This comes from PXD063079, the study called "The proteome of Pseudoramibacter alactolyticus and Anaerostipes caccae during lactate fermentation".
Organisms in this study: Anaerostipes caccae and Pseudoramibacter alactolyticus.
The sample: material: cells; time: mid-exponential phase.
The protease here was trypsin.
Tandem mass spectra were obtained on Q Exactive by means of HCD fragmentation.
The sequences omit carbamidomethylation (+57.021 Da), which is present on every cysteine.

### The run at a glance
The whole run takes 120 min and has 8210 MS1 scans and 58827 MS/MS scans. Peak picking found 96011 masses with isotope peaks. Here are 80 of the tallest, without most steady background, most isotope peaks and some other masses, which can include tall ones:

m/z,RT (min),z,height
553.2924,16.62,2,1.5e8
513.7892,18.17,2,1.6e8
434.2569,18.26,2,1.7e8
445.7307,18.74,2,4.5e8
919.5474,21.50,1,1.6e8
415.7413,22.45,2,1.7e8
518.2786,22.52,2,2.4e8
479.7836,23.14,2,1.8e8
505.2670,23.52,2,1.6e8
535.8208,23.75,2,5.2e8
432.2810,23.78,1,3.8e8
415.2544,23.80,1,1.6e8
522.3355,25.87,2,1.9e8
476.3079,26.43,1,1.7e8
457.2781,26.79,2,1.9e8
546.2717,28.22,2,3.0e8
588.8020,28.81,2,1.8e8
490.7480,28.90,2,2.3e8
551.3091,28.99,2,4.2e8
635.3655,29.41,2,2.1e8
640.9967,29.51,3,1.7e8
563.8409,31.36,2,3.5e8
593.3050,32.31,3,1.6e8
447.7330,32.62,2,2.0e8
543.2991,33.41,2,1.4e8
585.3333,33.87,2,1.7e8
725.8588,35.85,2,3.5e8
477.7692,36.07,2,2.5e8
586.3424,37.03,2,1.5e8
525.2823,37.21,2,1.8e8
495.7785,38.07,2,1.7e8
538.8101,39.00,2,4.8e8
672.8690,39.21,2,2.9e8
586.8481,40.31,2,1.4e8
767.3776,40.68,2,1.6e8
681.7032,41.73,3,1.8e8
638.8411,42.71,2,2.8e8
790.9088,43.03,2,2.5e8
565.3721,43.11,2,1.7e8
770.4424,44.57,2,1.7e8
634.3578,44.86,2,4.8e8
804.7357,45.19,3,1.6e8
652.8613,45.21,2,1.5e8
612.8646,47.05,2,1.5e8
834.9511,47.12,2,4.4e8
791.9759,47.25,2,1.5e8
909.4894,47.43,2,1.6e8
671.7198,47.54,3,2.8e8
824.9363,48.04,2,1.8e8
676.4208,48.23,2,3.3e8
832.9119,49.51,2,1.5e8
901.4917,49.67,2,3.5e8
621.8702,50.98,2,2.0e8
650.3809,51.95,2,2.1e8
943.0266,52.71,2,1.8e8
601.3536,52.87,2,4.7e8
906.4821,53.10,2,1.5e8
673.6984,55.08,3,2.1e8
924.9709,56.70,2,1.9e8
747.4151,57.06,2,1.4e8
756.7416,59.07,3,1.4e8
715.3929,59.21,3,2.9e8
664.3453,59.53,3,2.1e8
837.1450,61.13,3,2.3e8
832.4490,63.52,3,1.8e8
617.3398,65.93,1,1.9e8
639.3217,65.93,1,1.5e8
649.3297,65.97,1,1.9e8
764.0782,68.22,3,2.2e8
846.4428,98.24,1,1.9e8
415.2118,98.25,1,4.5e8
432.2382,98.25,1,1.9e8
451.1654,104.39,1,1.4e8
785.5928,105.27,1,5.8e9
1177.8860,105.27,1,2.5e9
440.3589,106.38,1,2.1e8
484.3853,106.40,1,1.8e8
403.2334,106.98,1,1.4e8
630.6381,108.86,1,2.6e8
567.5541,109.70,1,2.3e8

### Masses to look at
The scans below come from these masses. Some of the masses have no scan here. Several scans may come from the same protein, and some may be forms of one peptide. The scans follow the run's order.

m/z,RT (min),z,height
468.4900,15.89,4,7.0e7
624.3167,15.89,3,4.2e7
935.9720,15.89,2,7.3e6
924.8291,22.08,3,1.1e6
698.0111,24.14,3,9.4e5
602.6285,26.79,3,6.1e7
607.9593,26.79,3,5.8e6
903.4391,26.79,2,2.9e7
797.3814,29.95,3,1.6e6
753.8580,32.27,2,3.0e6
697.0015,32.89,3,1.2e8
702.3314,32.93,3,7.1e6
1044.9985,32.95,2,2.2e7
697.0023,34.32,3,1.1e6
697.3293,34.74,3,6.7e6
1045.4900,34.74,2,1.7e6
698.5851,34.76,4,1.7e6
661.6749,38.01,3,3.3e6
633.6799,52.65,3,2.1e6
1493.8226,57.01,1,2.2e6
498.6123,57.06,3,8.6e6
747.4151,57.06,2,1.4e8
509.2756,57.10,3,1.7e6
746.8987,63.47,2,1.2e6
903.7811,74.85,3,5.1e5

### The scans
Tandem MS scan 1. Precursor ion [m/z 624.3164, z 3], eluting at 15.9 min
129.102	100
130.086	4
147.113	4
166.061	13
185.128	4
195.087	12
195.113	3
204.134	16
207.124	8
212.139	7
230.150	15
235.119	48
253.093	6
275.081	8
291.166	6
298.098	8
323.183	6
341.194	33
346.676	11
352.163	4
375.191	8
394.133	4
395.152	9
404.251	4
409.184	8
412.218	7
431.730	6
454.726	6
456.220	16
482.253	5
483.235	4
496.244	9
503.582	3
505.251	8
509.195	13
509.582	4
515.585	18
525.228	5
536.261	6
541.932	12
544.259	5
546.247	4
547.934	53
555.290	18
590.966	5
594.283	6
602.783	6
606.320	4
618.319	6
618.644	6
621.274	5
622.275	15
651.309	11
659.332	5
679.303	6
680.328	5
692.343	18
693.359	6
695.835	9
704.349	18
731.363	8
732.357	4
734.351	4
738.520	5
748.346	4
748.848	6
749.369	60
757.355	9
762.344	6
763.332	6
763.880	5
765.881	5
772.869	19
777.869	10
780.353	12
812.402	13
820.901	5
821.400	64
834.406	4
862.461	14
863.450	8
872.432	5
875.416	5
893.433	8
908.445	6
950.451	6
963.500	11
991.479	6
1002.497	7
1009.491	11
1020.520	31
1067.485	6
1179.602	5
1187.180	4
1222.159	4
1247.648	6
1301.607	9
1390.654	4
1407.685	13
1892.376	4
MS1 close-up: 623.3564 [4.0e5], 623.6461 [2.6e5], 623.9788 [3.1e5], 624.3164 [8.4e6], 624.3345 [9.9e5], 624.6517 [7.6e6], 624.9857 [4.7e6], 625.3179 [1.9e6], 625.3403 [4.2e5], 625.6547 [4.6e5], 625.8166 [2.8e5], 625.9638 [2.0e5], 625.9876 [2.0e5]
Peptide: TKPHCNIGTIGHVDHGK (confidence 0.99)
Assigned peaks: 129.102: y1-H2O | 130.086: y1-NH3 | 147.113: y1 | 195.087: internal GH | 204.134: y2 | 207.124: internal PH-CO | 212.139: b2-H2O | 230.150: b2 | 235.119: internal PH | 253.093: internal DH | 275.081: internal CN | 298.098: internal HC | 323.183: y3-H2O | 341.194: y3 | 346.676: y6^2 | 352.163: internal HVD | 375.191: y7^2 | 395.152: internal PHC | 409.184: internal GHVD | 431.730: y8^2 | 454.726: b8^2 | 456.220: y4 | 482.253: y9^2 | 496.244: b9-H2O^2 | 505.251: b9^2 | 509.195: internal PHCN | 515.585: y14^3 | 525.228: internal HCNI | 547.934: y15^3 | 555.290: y5 | 618.319: p-H2O^3 | 618.644: p-NH3^3 | 622.275: internal PHCNI | 679.303: internal PHCNIG | 692.343: y6 | 695.835: y13-NH3^2 | 704.349: y13^2 | 731.363: y7-H2O | 749.369: y7 | 757.355: b14-NH3^2 | 763.880: y14-H2O^2 | 765.881: b14^2 | 772.869: y14^2 | 812.402: y15-H2O^2 | 821.400: y15^2 | 834.406: b15^2 | 862.461: y8 | 908.445: b8 | 963.500: y9 | 991.479: b9-H2O | 1002.497: y10-H2O | 1009.491: b9 | 1020.520: y10 | 1179.602: b11 | 1247.648: y12 | 1390.654: y13-NH3 | 1407.685: y13

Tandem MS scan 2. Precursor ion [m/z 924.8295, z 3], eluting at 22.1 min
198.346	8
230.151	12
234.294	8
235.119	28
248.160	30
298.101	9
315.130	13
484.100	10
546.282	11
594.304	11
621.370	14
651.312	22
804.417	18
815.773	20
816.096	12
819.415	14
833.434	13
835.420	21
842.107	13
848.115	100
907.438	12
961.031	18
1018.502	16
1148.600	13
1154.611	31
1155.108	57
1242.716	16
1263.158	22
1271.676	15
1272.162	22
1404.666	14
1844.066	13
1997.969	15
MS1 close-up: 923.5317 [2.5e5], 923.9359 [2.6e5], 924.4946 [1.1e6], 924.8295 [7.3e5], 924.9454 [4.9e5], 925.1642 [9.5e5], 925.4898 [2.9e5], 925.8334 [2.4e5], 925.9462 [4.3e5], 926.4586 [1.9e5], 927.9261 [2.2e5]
Peptide: TKPHCNIGTIGHVDHGKTTLTAAITK as its M+1 isotope (confidence 0.60)
Assigned peaks: 230.151: b2 | 248.160: y2 | 621.370: y12^2 | 848.115: y24^3 | 961.031: y19^2 | 1154.611: y22^2 | 1155.108: y22^2 13C | 1263.158: y24-NH3^2 | 1271.676: y24^2

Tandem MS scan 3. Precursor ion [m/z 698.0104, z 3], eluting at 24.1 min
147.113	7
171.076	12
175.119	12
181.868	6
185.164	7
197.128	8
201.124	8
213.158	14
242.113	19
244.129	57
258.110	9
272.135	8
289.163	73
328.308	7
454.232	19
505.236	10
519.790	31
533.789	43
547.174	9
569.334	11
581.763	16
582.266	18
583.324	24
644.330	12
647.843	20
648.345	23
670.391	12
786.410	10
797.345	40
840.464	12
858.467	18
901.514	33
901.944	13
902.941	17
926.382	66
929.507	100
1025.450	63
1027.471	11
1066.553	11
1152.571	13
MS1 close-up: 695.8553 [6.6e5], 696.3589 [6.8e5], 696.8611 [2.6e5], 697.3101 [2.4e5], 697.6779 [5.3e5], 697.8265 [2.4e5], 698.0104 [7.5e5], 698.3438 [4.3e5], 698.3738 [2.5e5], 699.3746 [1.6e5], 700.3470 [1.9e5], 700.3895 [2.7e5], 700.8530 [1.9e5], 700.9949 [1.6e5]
Peptide: ERGITISTAHVEYETDNR as its M+1 isotope (confidence 0.99)
Assigned peaks: 175.119: y1 | 201.124: internal IS | 272.135: y2-NH3 | 289.163: y2 | 505.236: y4 | 533.789: b10^2 | 581.763: y9^2 | 582.266: y9^2 13C | 583.324: b11^2 | 647.843: b12^2 | 648.345: b12^2 13C | 670.391: b6 | 797.345: y6 | 840.464: b8-H2O | 858.467: b8 | 901.514: a9 | 901.944: b16^2 | 926.382: y7 | 929.507: b9 | 1025.450: y8 | 1066.553: b10

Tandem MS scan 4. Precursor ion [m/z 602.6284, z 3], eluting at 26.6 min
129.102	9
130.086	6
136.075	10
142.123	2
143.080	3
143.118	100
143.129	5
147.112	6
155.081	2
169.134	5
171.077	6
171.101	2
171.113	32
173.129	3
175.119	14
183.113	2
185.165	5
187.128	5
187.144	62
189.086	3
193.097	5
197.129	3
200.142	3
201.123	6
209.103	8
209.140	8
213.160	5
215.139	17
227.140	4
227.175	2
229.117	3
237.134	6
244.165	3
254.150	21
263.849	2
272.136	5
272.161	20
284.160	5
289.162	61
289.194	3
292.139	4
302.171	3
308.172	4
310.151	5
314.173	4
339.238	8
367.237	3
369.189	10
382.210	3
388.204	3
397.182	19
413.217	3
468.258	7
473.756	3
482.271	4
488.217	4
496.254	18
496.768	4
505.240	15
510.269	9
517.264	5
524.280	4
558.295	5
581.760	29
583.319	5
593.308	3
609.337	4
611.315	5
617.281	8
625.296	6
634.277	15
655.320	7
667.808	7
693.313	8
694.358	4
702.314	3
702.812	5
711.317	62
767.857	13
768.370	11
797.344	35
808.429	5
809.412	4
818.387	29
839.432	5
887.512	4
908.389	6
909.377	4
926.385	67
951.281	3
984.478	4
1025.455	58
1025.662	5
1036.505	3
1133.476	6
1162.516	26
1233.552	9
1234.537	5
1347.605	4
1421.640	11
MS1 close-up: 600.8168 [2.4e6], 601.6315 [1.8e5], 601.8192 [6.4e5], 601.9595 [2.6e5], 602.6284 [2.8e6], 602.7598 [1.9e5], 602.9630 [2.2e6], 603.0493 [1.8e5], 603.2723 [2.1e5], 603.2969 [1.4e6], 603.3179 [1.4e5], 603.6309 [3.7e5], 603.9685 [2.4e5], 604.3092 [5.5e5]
Peptide: GITISTAHVEYETDNR (confidence 0.99)
Assigned peaks: 136.075: imm. Y | 143.118: a2 | 171.077: internal ST-H2O | 171.113: b2 | 173.129: internal IS-CO | 175.119: y1 | 183.113: internal IS-H2O | 187.144: internal IT-CO | 189.086: internal ST | 197.129: internal IT-H2O | 201.123: internal IS | 209.103: internal AH | 209.140: internal HV-CO | 215.139: internal IT | 229.117: internal VE | 237.134: internal HV | 244.165: a3 | 254.150: b3-H2O | 272.136: y2-NH3 | 272.161: b3 | 284.160: internal TIS-H2O | 289.162: y2 | 292.139: internal TAH-H2O | 302.171: internal TIS | 308.172: internal AHV | 310.151: internal TAH | 367.237: b4-H2O | 382.210: b8-H2O^2 | 397.182: internal STAH | 488.217: y4-NH3 | 505.240: y4 | 581.760: y9^2 | 617.281: y10^2 | 634.277: y5 | 667.808: y11^2 | 702.314: y12-H2O^2 | 702.812: y12-NH3^2 | 711.317: y12^2 | 767.857: y13^2 | 797.344: y6 | 818.387: y14^2 | 926.385: y7 | 1025.455: y8 | 1162.516: y9 | 1233.552: y10 | 1421.640: y12

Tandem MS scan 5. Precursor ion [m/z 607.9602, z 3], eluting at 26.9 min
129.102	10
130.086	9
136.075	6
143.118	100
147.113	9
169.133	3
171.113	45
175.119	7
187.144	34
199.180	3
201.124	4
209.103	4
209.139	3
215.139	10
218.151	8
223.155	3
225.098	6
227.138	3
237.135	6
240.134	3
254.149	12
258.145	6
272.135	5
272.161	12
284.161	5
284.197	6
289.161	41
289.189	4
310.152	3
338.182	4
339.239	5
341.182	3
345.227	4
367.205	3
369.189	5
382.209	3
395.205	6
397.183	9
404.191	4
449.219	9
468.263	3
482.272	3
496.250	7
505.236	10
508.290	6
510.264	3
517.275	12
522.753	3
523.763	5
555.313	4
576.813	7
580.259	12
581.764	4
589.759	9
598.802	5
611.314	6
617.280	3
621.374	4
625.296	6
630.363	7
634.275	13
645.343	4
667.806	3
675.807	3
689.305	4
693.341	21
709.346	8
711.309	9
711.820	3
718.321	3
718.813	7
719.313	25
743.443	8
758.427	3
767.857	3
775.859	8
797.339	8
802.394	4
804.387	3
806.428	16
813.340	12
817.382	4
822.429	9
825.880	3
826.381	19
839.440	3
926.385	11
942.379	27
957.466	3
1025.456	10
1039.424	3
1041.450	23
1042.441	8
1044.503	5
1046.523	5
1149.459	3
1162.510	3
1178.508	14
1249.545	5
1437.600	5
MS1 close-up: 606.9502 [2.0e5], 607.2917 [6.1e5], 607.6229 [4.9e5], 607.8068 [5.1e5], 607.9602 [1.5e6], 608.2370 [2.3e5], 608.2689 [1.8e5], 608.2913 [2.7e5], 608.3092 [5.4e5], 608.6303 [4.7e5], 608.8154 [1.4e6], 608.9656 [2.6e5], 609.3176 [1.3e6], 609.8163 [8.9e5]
Relative to scan 4, this peptide measures about 16.00 Da heavier. Recurring here: that scan's b3, y1, y2, y4, y5, y6, y7 and y8. Shifted by that mass, divided by the ion's charge: that scan's y9 to 1178.508, y9^2 to 589.759, y10 to 1249.545, y11^2 to 675.807, y12^2 to 719.313.
Peptide: GITISTAH(+15.99)VEYETDNR (confidence 0.50)
Assigned peaks: 136.075: imm. Y | 143.118: a2 | 171.113: b2 | 175.119: y1 | 187.144: internal IT-CO | 201.124: internal IS | 215.139: internal IT | 225.098: internal AH(+15.99) | 254.149: b3-H2O | 272.135: y2-NH3 | 272.161: b3 | 289.161: y2 | 404.191: y3 | 505.236: y4 | 555.313: b6-H2O | 589.759: y9^2 | 634.275: y5 | 675.807: y11^2 | 719.313: y12^2 | 775.859: y13^2 | 797.339: y6 | 817.382: y14-H2O^2 | 826.381: y14^2 | 926.385: y7 | 1025.456: y8 | 1178.508: y9 | 1249.545: y10

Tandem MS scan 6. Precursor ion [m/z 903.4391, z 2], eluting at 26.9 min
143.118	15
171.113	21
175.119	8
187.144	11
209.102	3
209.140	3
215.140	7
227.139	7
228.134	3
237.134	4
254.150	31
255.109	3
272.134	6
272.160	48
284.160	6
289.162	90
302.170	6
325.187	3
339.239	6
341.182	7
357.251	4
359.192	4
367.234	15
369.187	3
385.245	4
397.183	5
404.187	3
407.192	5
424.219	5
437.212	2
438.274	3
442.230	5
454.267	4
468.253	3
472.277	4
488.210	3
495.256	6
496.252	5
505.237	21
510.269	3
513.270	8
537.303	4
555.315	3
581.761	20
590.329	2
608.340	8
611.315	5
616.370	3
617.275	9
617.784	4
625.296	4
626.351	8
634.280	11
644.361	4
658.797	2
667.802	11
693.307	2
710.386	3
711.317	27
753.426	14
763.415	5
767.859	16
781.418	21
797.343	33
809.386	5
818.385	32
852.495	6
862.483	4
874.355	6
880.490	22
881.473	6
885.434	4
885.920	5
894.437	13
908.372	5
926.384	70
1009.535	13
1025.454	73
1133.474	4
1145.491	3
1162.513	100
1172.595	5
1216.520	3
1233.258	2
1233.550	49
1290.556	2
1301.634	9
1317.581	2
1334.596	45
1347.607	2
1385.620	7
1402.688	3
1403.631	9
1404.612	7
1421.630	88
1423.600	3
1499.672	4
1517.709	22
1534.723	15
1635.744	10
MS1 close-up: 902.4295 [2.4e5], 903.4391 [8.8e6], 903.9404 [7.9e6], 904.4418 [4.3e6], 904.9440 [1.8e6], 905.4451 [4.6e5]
Same neutral mass as scan 4, at another charge and at about the same time. Shared peaks include that scan's y9^2, y10, y10^2, y11^2, y12, y12^2, y13^2 and y14^2.
Peptide: GITISTAHVEYETDNR (confidence 0.99)
Assigned peaks: 143.118: a2 | 171.113: b2 | 175.119: y1 | 187.144: internal IT-CO | 209.102: internal AH | 209.140: internal HV-CO | 215.140: internal IT | 237.134: internal HV | 254.150: b3-H2O | 272.134: y2-NH3 | 272.160: b3 | 284.160: internal TIS-H2O | 289.162: y2 | 302.170: internal TIS | 357.251: a4 | 367.234: b4-H2O | 385.245: b4 | 397.183: internal STAH | 404.187: y3 | 437.212: internal AHVE | 454.267: b5-H2O | 472.277: b5 | 488.210: y4-NH3 | 505.237: y4 | 555.315: b6-H2O | 581.761: y9^2 | 616.370: a7 | 617.275: y10^2 | 626.351: b7-H2O | 634.280: y5 | 644.361: b7 | 658.797: y11-H2O^2 | 667.802: y11^2 | 711.317: y12^2 | 753.426: a8 | 763.415: b8-H2O | 767.859: y13^2 | 781.418: b8 | 797.343: y6 | 809.386: y14-H2O^2 | 818.385: y14^2 | 852.495: a9 | 862.483: b9-H2O | 880.490: b9 | 894.437: p-H2O^2 | 908.372: y7-H2O | 926.384: y7 | 1009.535: b10 | 1025.454: y8 | 1145.491: y9-NH3 | 1162.513: y9 | 1172.595: b11 | 1216.520: y10-NH3 | 1233.550: y10 | 1301.634: b12 | 1317.581: y11-NH3 | 1334.596: y11 | 1402.688: b13 | 1404.612: y12-NH3 | 1421.630: y12 | 1517.709: b14 | 1534.723: y13

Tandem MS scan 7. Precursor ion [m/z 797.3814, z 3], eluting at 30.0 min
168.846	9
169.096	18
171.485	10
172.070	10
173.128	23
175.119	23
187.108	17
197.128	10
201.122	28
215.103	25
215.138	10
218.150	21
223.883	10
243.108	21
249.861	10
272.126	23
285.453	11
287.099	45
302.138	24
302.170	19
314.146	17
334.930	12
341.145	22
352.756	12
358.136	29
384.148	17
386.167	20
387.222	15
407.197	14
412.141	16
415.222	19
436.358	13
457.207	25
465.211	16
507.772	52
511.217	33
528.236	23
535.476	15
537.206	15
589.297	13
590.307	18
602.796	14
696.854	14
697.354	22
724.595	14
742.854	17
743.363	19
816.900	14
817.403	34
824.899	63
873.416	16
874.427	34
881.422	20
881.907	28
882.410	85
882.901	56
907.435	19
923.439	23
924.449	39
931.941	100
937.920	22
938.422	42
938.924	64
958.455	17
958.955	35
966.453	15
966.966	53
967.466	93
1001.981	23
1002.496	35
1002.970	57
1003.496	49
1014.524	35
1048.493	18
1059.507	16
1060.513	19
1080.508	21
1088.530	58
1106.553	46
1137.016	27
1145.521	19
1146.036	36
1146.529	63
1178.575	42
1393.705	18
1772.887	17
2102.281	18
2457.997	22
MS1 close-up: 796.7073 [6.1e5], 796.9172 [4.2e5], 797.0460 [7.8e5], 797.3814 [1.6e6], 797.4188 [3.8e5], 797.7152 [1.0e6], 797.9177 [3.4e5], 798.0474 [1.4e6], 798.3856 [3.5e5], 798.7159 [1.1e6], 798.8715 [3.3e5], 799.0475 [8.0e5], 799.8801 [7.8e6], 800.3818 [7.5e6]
Peptide: unknown

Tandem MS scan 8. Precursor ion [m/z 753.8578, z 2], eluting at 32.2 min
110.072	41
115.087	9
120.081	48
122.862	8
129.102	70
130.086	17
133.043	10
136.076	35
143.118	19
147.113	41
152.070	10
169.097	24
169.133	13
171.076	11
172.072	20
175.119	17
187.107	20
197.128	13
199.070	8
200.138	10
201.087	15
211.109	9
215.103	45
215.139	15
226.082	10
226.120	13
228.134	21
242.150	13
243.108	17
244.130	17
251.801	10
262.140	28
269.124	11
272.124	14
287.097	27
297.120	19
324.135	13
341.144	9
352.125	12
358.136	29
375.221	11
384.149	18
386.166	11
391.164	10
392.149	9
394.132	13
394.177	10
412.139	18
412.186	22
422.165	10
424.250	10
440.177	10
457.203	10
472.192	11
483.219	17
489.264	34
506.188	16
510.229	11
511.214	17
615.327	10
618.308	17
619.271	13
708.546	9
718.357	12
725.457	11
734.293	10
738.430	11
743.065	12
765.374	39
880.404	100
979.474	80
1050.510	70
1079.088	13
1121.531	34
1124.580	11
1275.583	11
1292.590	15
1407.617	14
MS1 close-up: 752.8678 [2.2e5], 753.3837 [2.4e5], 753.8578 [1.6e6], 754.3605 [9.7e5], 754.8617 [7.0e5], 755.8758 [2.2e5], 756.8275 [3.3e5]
Peptide: VDGNAAVDFENIDK (confidence 0.99)
Assigned peaks: 120.081: imm. F | 129.102: y1-H2O | 130.086: y1-NH3 | 147.113: y1 | 172.072: internal GN | 187.107: a2 | 200.138: internal NI-CO | 215.103: b2 | 228.134: internal NI | 242.150: internal AAV | 243.108: internal GNA | 244.130: a3 | 262.140: y2 | 272.124: b3 | 287.097: internal DGN | 358.136: internal DGNA | 375.221: y3 | 386.166: b4 | 440.177: b5-NH3 | 457.203: b5 | 489.264: y4 | 506.188: internal DFEN | 510.229: b6-H2O | 511.214: b6-NH3 | 618.308: y5 | 765.374: y6 | 880.404: y7 | 979.474: y8 | 1050.510: y9 | 1121.531: y10 | 1275.583: y12-NH3 | 1292.590: y12 | 1407.617: y13

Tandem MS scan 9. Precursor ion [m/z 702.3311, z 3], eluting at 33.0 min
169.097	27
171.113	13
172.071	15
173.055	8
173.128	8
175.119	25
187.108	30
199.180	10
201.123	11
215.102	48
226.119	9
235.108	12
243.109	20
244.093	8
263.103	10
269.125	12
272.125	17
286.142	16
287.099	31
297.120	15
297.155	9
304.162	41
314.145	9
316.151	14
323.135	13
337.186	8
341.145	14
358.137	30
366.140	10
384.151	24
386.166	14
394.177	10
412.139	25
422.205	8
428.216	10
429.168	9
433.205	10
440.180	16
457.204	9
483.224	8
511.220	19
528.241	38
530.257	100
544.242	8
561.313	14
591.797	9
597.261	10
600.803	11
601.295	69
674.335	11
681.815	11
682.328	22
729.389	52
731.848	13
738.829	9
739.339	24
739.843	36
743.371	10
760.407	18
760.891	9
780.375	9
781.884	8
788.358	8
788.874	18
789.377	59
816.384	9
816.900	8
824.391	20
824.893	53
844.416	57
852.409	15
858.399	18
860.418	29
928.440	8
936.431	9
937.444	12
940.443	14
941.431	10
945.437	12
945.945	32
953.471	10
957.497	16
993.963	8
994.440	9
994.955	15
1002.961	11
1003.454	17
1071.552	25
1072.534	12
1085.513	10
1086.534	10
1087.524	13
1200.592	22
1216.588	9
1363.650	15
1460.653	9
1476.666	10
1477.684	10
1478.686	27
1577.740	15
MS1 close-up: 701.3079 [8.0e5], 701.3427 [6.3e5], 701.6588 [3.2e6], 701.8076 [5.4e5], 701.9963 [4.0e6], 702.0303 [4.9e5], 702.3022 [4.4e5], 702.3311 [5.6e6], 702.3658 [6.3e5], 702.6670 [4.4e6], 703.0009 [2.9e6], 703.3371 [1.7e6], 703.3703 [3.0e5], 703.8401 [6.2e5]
Peptide: unknown

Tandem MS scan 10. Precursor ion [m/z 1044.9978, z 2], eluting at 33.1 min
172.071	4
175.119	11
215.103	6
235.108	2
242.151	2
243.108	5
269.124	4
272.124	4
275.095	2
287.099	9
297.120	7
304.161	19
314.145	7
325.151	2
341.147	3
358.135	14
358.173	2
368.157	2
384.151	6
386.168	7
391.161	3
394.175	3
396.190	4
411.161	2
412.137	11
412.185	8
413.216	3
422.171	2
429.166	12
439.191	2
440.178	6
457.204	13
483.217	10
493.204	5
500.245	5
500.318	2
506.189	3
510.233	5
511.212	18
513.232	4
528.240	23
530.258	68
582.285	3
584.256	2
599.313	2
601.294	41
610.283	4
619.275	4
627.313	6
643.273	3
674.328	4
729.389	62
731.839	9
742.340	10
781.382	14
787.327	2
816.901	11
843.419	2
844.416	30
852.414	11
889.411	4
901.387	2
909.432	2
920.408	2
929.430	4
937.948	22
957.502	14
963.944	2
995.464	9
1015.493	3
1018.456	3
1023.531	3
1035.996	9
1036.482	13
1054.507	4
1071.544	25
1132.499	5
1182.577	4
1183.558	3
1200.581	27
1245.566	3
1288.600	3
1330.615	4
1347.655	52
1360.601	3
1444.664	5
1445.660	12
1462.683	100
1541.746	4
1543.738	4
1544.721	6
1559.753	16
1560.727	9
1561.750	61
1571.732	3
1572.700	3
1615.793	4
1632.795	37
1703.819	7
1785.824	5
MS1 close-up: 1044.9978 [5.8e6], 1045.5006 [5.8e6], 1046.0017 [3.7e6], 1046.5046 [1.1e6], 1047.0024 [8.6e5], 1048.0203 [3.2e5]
Compared with scan 8, the neutral mass is about 582.28 Da heavier. Shared peaks include scan 8's b2, b3, b4 and b5. Shifted by that mass: that scan's y1 to 729.389 (y6 here), y2 to 844.416 (y7 here), y3 to 957.502 (y8 here), y4 to 1071.544 (y9 here), y5 to 1200.581 (y10 here).
Peptide: VDGNAAVDFENIDKAPEER (confidence 0.99)
Assigned peaks: 172.071: internal GN | 175.119: y1 | 215.103: b2 | 242.151: internal AAV | 243.108: internal GNA | 272.124: b3 | 287.099: internal DGN | 304.161: y2 | 314.145: internal GNAA | 358.135: internal DGNA | 358.173: a4 | 368.157: b4-H2O | 386.168: b4 | 391.161: internal FEN | 439.191: b5-H2O | 440.178: b5-NH3 | 457.204: b5 | 500.245: a6 | 506.189: internal DFEN | 510.233: b6-H2O | 511.212: b6-NH3 | 513.232: y4-NH3 | 528.240: b6 | 530.258: y4 | 599.313: a7 | 601.294: y5 | 610.283: b7-NH3 | 627.313: b7 | 674.328: y11^2 | 729.389: y6 | 731.839: y12^2 | 742.340: b8 | 781.382: y13^2 | 816.901: y14^2 | 843.419: y15-H2O^2 | 844.416: y7 | 852.414: y15^2 | 889.411: b9 | 909.432: y16^2 | 929.430: y17-NH3^2 | 937.948: y17^2 | 957.502: y8 | 995.464: y18^2 | 1018.456: b10 | 1035.996: p-H2O^2 | 1036.482: p-NH3^2 | 1054.507: y9-NH3 | 1071.544: y9 | 1132.499: b11 | 1182.577: y10-H2O | 1183.558: y10-NH3 | 1200.581: y10 | 1245.566: b12 | 1330.615: y11-NH3 | 1347.655: y11 | 1360.601: b13 | 1444.664: y12-H2O | 1445.660: y12-NH3 | 1462.683: y12 | 1543.738: y13-H2O | 1544.721: y13-NH3 | 1559.753: b15 | 1561.750: y13 | 1632.795: y14 | 1703.819: y15 | 1785.824: b17

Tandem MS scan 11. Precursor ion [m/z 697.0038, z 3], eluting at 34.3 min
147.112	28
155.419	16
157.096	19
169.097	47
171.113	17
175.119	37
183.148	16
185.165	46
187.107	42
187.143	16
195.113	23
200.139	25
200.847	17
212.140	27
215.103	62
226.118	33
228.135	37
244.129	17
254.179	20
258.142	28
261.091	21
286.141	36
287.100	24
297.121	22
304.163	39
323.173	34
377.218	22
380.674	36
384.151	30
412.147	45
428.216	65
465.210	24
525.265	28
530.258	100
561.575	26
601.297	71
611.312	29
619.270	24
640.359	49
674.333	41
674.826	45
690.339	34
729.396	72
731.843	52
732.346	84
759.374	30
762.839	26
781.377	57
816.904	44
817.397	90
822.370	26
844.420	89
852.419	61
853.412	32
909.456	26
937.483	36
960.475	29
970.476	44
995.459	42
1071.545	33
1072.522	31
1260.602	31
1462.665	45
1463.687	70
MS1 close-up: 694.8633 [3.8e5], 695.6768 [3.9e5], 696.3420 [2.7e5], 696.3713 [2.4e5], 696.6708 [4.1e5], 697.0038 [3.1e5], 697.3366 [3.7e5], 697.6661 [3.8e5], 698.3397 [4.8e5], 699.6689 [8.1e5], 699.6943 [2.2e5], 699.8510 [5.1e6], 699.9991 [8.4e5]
The same neutral mass as scan 10, in a different charge state. The peaks in common include that scan's y9, y11^2, y12, y12^2, y13^2, y14^2, y15^2 and y18^2.
Peptide: VDGNAAVDFENIDKAPEER (confidence 0.99)
Assigned peaks: 175.119: y1 | 187.107: a2 | 215.103: b2 | 244.129: a3 | 286.141: internal AVD | 287.100: internal DGN | 304.163: y2 | 530.258: y4 | 601.297: y5 | 674.333: y11^2 | 729.396: y6 | 731.843: y12^2 | 732.346: y12^2 13C | 781.377: y13^2 | 816.904: y14^2 | 844.420: y7 | 852.419: y15^2 | 995.459: y18^2 | 1071.545: y9 | 1462.665: y12

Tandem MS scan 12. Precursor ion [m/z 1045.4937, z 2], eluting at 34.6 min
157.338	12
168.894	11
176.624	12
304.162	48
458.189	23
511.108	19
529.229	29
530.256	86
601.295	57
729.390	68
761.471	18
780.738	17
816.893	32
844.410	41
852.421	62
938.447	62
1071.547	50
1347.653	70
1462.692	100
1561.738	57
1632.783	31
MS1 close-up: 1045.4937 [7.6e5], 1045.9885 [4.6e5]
Compared with scan 11, the neutral mass is about 0.98 Da heavier. Recurring here: scan 11's y4, y5, y6, y7, y9, y12, y14^2 and y15^2.
Peptide: VDGN(+0.98)AAVDFENIDKAPEER (confidence 0.95)
Assigned peaks: 304.162: y2 | 458.189: b5 | 529.229: b6 | 530.256: y4 | 601.295: y5 | 729.390: y6 | 816.893: y14^2 | 844.410: y7 | 852.421: y15^2 | 938.447: y17^2 | 1071.547: y9 | 1347.653: y11 | 1462.692: y12 | 1561.738: y13 | 1632.783: y14

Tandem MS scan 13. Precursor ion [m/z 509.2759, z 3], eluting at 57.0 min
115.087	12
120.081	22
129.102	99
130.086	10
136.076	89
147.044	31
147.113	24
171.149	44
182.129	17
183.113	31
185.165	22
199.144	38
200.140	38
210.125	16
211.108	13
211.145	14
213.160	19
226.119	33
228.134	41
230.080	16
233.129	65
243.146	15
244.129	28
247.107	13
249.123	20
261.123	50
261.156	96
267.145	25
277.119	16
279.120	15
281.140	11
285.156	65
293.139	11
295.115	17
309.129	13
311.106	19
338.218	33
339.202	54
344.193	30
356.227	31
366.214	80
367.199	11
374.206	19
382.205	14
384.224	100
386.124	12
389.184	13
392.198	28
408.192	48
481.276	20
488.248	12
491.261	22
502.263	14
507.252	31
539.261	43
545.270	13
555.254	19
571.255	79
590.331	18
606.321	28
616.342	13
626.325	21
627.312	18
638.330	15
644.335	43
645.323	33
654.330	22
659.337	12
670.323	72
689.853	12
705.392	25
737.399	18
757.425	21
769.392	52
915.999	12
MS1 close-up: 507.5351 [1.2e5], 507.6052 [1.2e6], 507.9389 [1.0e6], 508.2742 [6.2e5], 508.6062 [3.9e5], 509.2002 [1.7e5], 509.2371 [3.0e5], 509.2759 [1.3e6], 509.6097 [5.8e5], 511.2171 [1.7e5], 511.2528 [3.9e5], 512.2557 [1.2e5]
Peptide: QVGVPYIVVFM(+31.99)NK (confidence 0.60)
Assigned peaks: 120.081: imm. F | 129.102: y1-H2O | 130.086: y1-NH3 | 136.076: imm. Y | 147.113: y1 | 171.149: internal VV-CO | 185.165: internal IV-CO | 199.144: internal VV | 200.140: a2 | 210.125: b2-H2O | 211.108: b2-NH3 | 213.160: internal IV | 228.134: b2 | 233.129: internal PY-CO | 243.146: y2-H2O | 244.129: y2-NH3 | 261.123: internal PY | 261.156: y2 | 267.145: b3-H2O | 285.156: b3 | 311.106: internal FM(+31.99) | 356.227: a4 | 366.214: b4-H2O | 367.199: b4-NH3 | 374.206: internal PYI | 384.224: b4 | 481.276: b5 | 571.255: y4 | 616.342: a6 | 626.325: b6-H2O | 627.312: b6-NH3 | 644.335: b6 | 670.323: y5 | 757.425: b7 | 769.392: y6

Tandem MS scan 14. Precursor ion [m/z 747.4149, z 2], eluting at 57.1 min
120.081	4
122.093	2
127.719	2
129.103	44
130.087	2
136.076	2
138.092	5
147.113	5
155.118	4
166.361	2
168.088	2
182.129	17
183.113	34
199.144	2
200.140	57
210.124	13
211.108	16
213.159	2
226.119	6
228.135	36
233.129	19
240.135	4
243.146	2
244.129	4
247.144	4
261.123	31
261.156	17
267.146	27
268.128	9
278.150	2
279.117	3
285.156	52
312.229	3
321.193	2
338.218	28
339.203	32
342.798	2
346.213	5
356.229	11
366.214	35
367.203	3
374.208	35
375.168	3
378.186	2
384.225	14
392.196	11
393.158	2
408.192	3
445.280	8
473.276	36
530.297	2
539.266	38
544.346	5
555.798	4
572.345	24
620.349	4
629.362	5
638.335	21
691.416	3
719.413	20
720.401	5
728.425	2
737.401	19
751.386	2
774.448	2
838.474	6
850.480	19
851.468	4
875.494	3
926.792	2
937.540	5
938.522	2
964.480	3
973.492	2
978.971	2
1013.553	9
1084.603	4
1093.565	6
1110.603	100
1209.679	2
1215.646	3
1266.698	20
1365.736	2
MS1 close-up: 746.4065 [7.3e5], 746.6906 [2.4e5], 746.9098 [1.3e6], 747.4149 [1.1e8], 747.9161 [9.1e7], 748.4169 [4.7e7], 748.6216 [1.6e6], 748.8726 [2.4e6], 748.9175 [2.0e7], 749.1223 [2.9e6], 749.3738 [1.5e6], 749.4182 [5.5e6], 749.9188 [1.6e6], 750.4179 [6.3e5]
Peptide: QVGVPYIVVFMNK (confidence 0.99)
Assigned peaks: 120.081: imm. F | 129.103: y1-H2O | 130.087: y1-NH3 | 136.076: imm. Y | 147.113: y1 | 199.144: internal VV | 200.140: a2 | 210.124: b2-H2O | 211.108: b2-NH3 | 213.159: internal IV | 228.135: b2 | 233.129: internal PY-CO | 243.146: y2-H2O | 244.129: y2-NH3 | 247.144: internal VF | 261.123: internal PY | 261.156: y2 | 267.146: b3-H2O | 268.128: b3-NH3 | 279.117: internal FM | 285.156: b3 | 312.229: internal IVV | 346.213: internal VVF | 356.229: a4 | 366.214: b4-H2O | 367.203: b4-NH3 | 374.208: internal PYI | 375.168: y3-NH3 | 378.186: internal VFM | 384.225: b4 | 392.196: y3 | 393.158: internal FMN | 473.276: internal VPYI | 539.266: y4 | 555.798: y9^2 | 572.345: internal PYIVV | 638.335: y5 | 719.413: internal PYIVVF | 737.401: y6 | 838.474: b8-H2O | 850.480: y7 | 937.540: b9-H2O | 1013.553: y8 | 1093.565: y9-NH3 | 1110.603: y9 | 1209.679: y10 | 1215.646: b11-H2O | 1266.698: y11

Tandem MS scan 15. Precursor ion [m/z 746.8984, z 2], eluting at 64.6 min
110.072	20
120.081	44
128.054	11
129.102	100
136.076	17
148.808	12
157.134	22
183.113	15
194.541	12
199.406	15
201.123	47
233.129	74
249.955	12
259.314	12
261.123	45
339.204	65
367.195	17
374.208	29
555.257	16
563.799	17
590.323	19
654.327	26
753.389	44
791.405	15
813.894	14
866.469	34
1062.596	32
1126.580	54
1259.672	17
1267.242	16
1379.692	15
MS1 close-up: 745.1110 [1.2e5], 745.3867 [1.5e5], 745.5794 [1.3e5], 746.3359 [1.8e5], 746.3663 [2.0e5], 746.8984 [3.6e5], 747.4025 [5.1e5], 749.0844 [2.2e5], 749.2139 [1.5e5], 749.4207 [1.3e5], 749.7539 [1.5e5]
Peptide: (-17.03)-QVGVPYIVVFM(+15.99)NK (confidence 0.90)
Assigned peaks: 120.081: imm. F | 129.102: y1-H2O | 136.076: imm. Y | 183.113: a2 | 367.195: b4 | 374.208: internal PYI | 555.257: y4 | 563.799: y9^2 | 590.323: y5-CH4SO | 654.327: y5 | 753.389: y6 | 866.469: y7 | 1062.596: y9-CH4SO | 1126.580: y9

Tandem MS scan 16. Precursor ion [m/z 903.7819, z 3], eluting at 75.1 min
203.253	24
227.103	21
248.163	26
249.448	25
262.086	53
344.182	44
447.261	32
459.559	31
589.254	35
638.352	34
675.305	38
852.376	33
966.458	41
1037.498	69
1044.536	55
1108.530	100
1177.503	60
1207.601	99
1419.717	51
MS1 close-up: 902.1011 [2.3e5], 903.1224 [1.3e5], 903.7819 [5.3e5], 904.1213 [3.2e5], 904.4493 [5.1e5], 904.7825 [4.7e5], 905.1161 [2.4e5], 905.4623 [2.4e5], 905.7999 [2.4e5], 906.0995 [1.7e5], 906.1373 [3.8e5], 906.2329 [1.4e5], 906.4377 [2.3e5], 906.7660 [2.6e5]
Peptide: NM(+15.99)ITGAAQMDGAILVVAATDGVM(+15.99)AQTK (confidence 0.90)
Assigned peaks: 248.163: y2 | 262.086: b2 | 447.261: y4 | 675.305: b7 | 966.458: y9 | 1037.498: y10 | 1044.536: y21-H2O^2 | 1108.530: y11 | 1177.503: b12 | 1207.601: y12

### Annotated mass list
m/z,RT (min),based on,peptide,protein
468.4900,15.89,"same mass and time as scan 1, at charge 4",TKPHCNIGTIGHVDHGK,tuf
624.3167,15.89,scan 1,TKPHCNIGTIGHVDHGK,tuf
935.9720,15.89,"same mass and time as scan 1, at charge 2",TKPHCNIGTIGHVDHGK,tuf
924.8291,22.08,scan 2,TKPHCNIGTIGHVDHGKTTLTAAITK as its M+1 isotope (uncertain),"tuf, if the peptide is right"
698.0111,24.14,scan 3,ERGITISTAHVEYETDNR as its M+1 isotope,tuf
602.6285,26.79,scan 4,GITISTAHVEYETDNR,tuf
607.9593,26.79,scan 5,GITISTAH(+15.99)VEYETDNR (uncertain),"tuf, if the peptide is right"
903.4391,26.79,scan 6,GITISTAHVEYETDNR,tuf
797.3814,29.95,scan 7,not assigned,-
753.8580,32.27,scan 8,VDGNAAVDFENIDK,tuf
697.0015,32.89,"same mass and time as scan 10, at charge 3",VDGNAAVDFENIDKAPEER,tuf
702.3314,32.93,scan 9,not assigned,-
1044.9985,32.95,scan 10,VDGNAAVDFENIDKAPEER,tuf
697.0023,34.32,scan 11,VDGNAAVDFENIDKAPEER,tuf
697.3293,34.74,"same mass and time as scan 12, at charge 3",VDGN(+0.98)AAVDFENIDKAPEER,tuf
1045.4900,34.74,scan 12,VDGN(+0.98)AAVDFENIDKAPEER,tuf
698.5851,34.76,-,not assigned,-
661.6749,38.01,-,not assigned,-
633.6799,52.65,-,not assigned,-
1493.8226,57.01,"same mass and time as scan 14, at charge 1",QVGVPYIVVFMNK,tuf
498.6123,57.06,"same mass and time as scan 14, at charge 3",QVGVPYIVVFMNK,tuf
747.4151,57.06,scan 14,QVGVPYIVVFMNK,tuf
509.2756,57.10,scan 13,QVGVPYIVVFM(+31.99)NK (uncertain),"tuf, if the peptide is right"
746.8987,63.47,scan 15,(-17.03)-QVGVPYIVVFM(+15.99)NK,tuf
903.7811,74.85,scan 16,NM(+15.99)ITGAAQMDGAILVVAATDGVM(+15.99)AQTK,tuf

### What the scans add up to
- Scans 1, 3, 4, 6, 8, 10, 11, 12, 14, 15 and 16: 7 peptides of Elongation factor Tu (tuf, B0MHF0, Anaerostipes caccae). These scans cover residues 9-25, 40-76, 92-118 and 126-138 of its 397 residues. Scans 2, 5 and 13 may belong here too.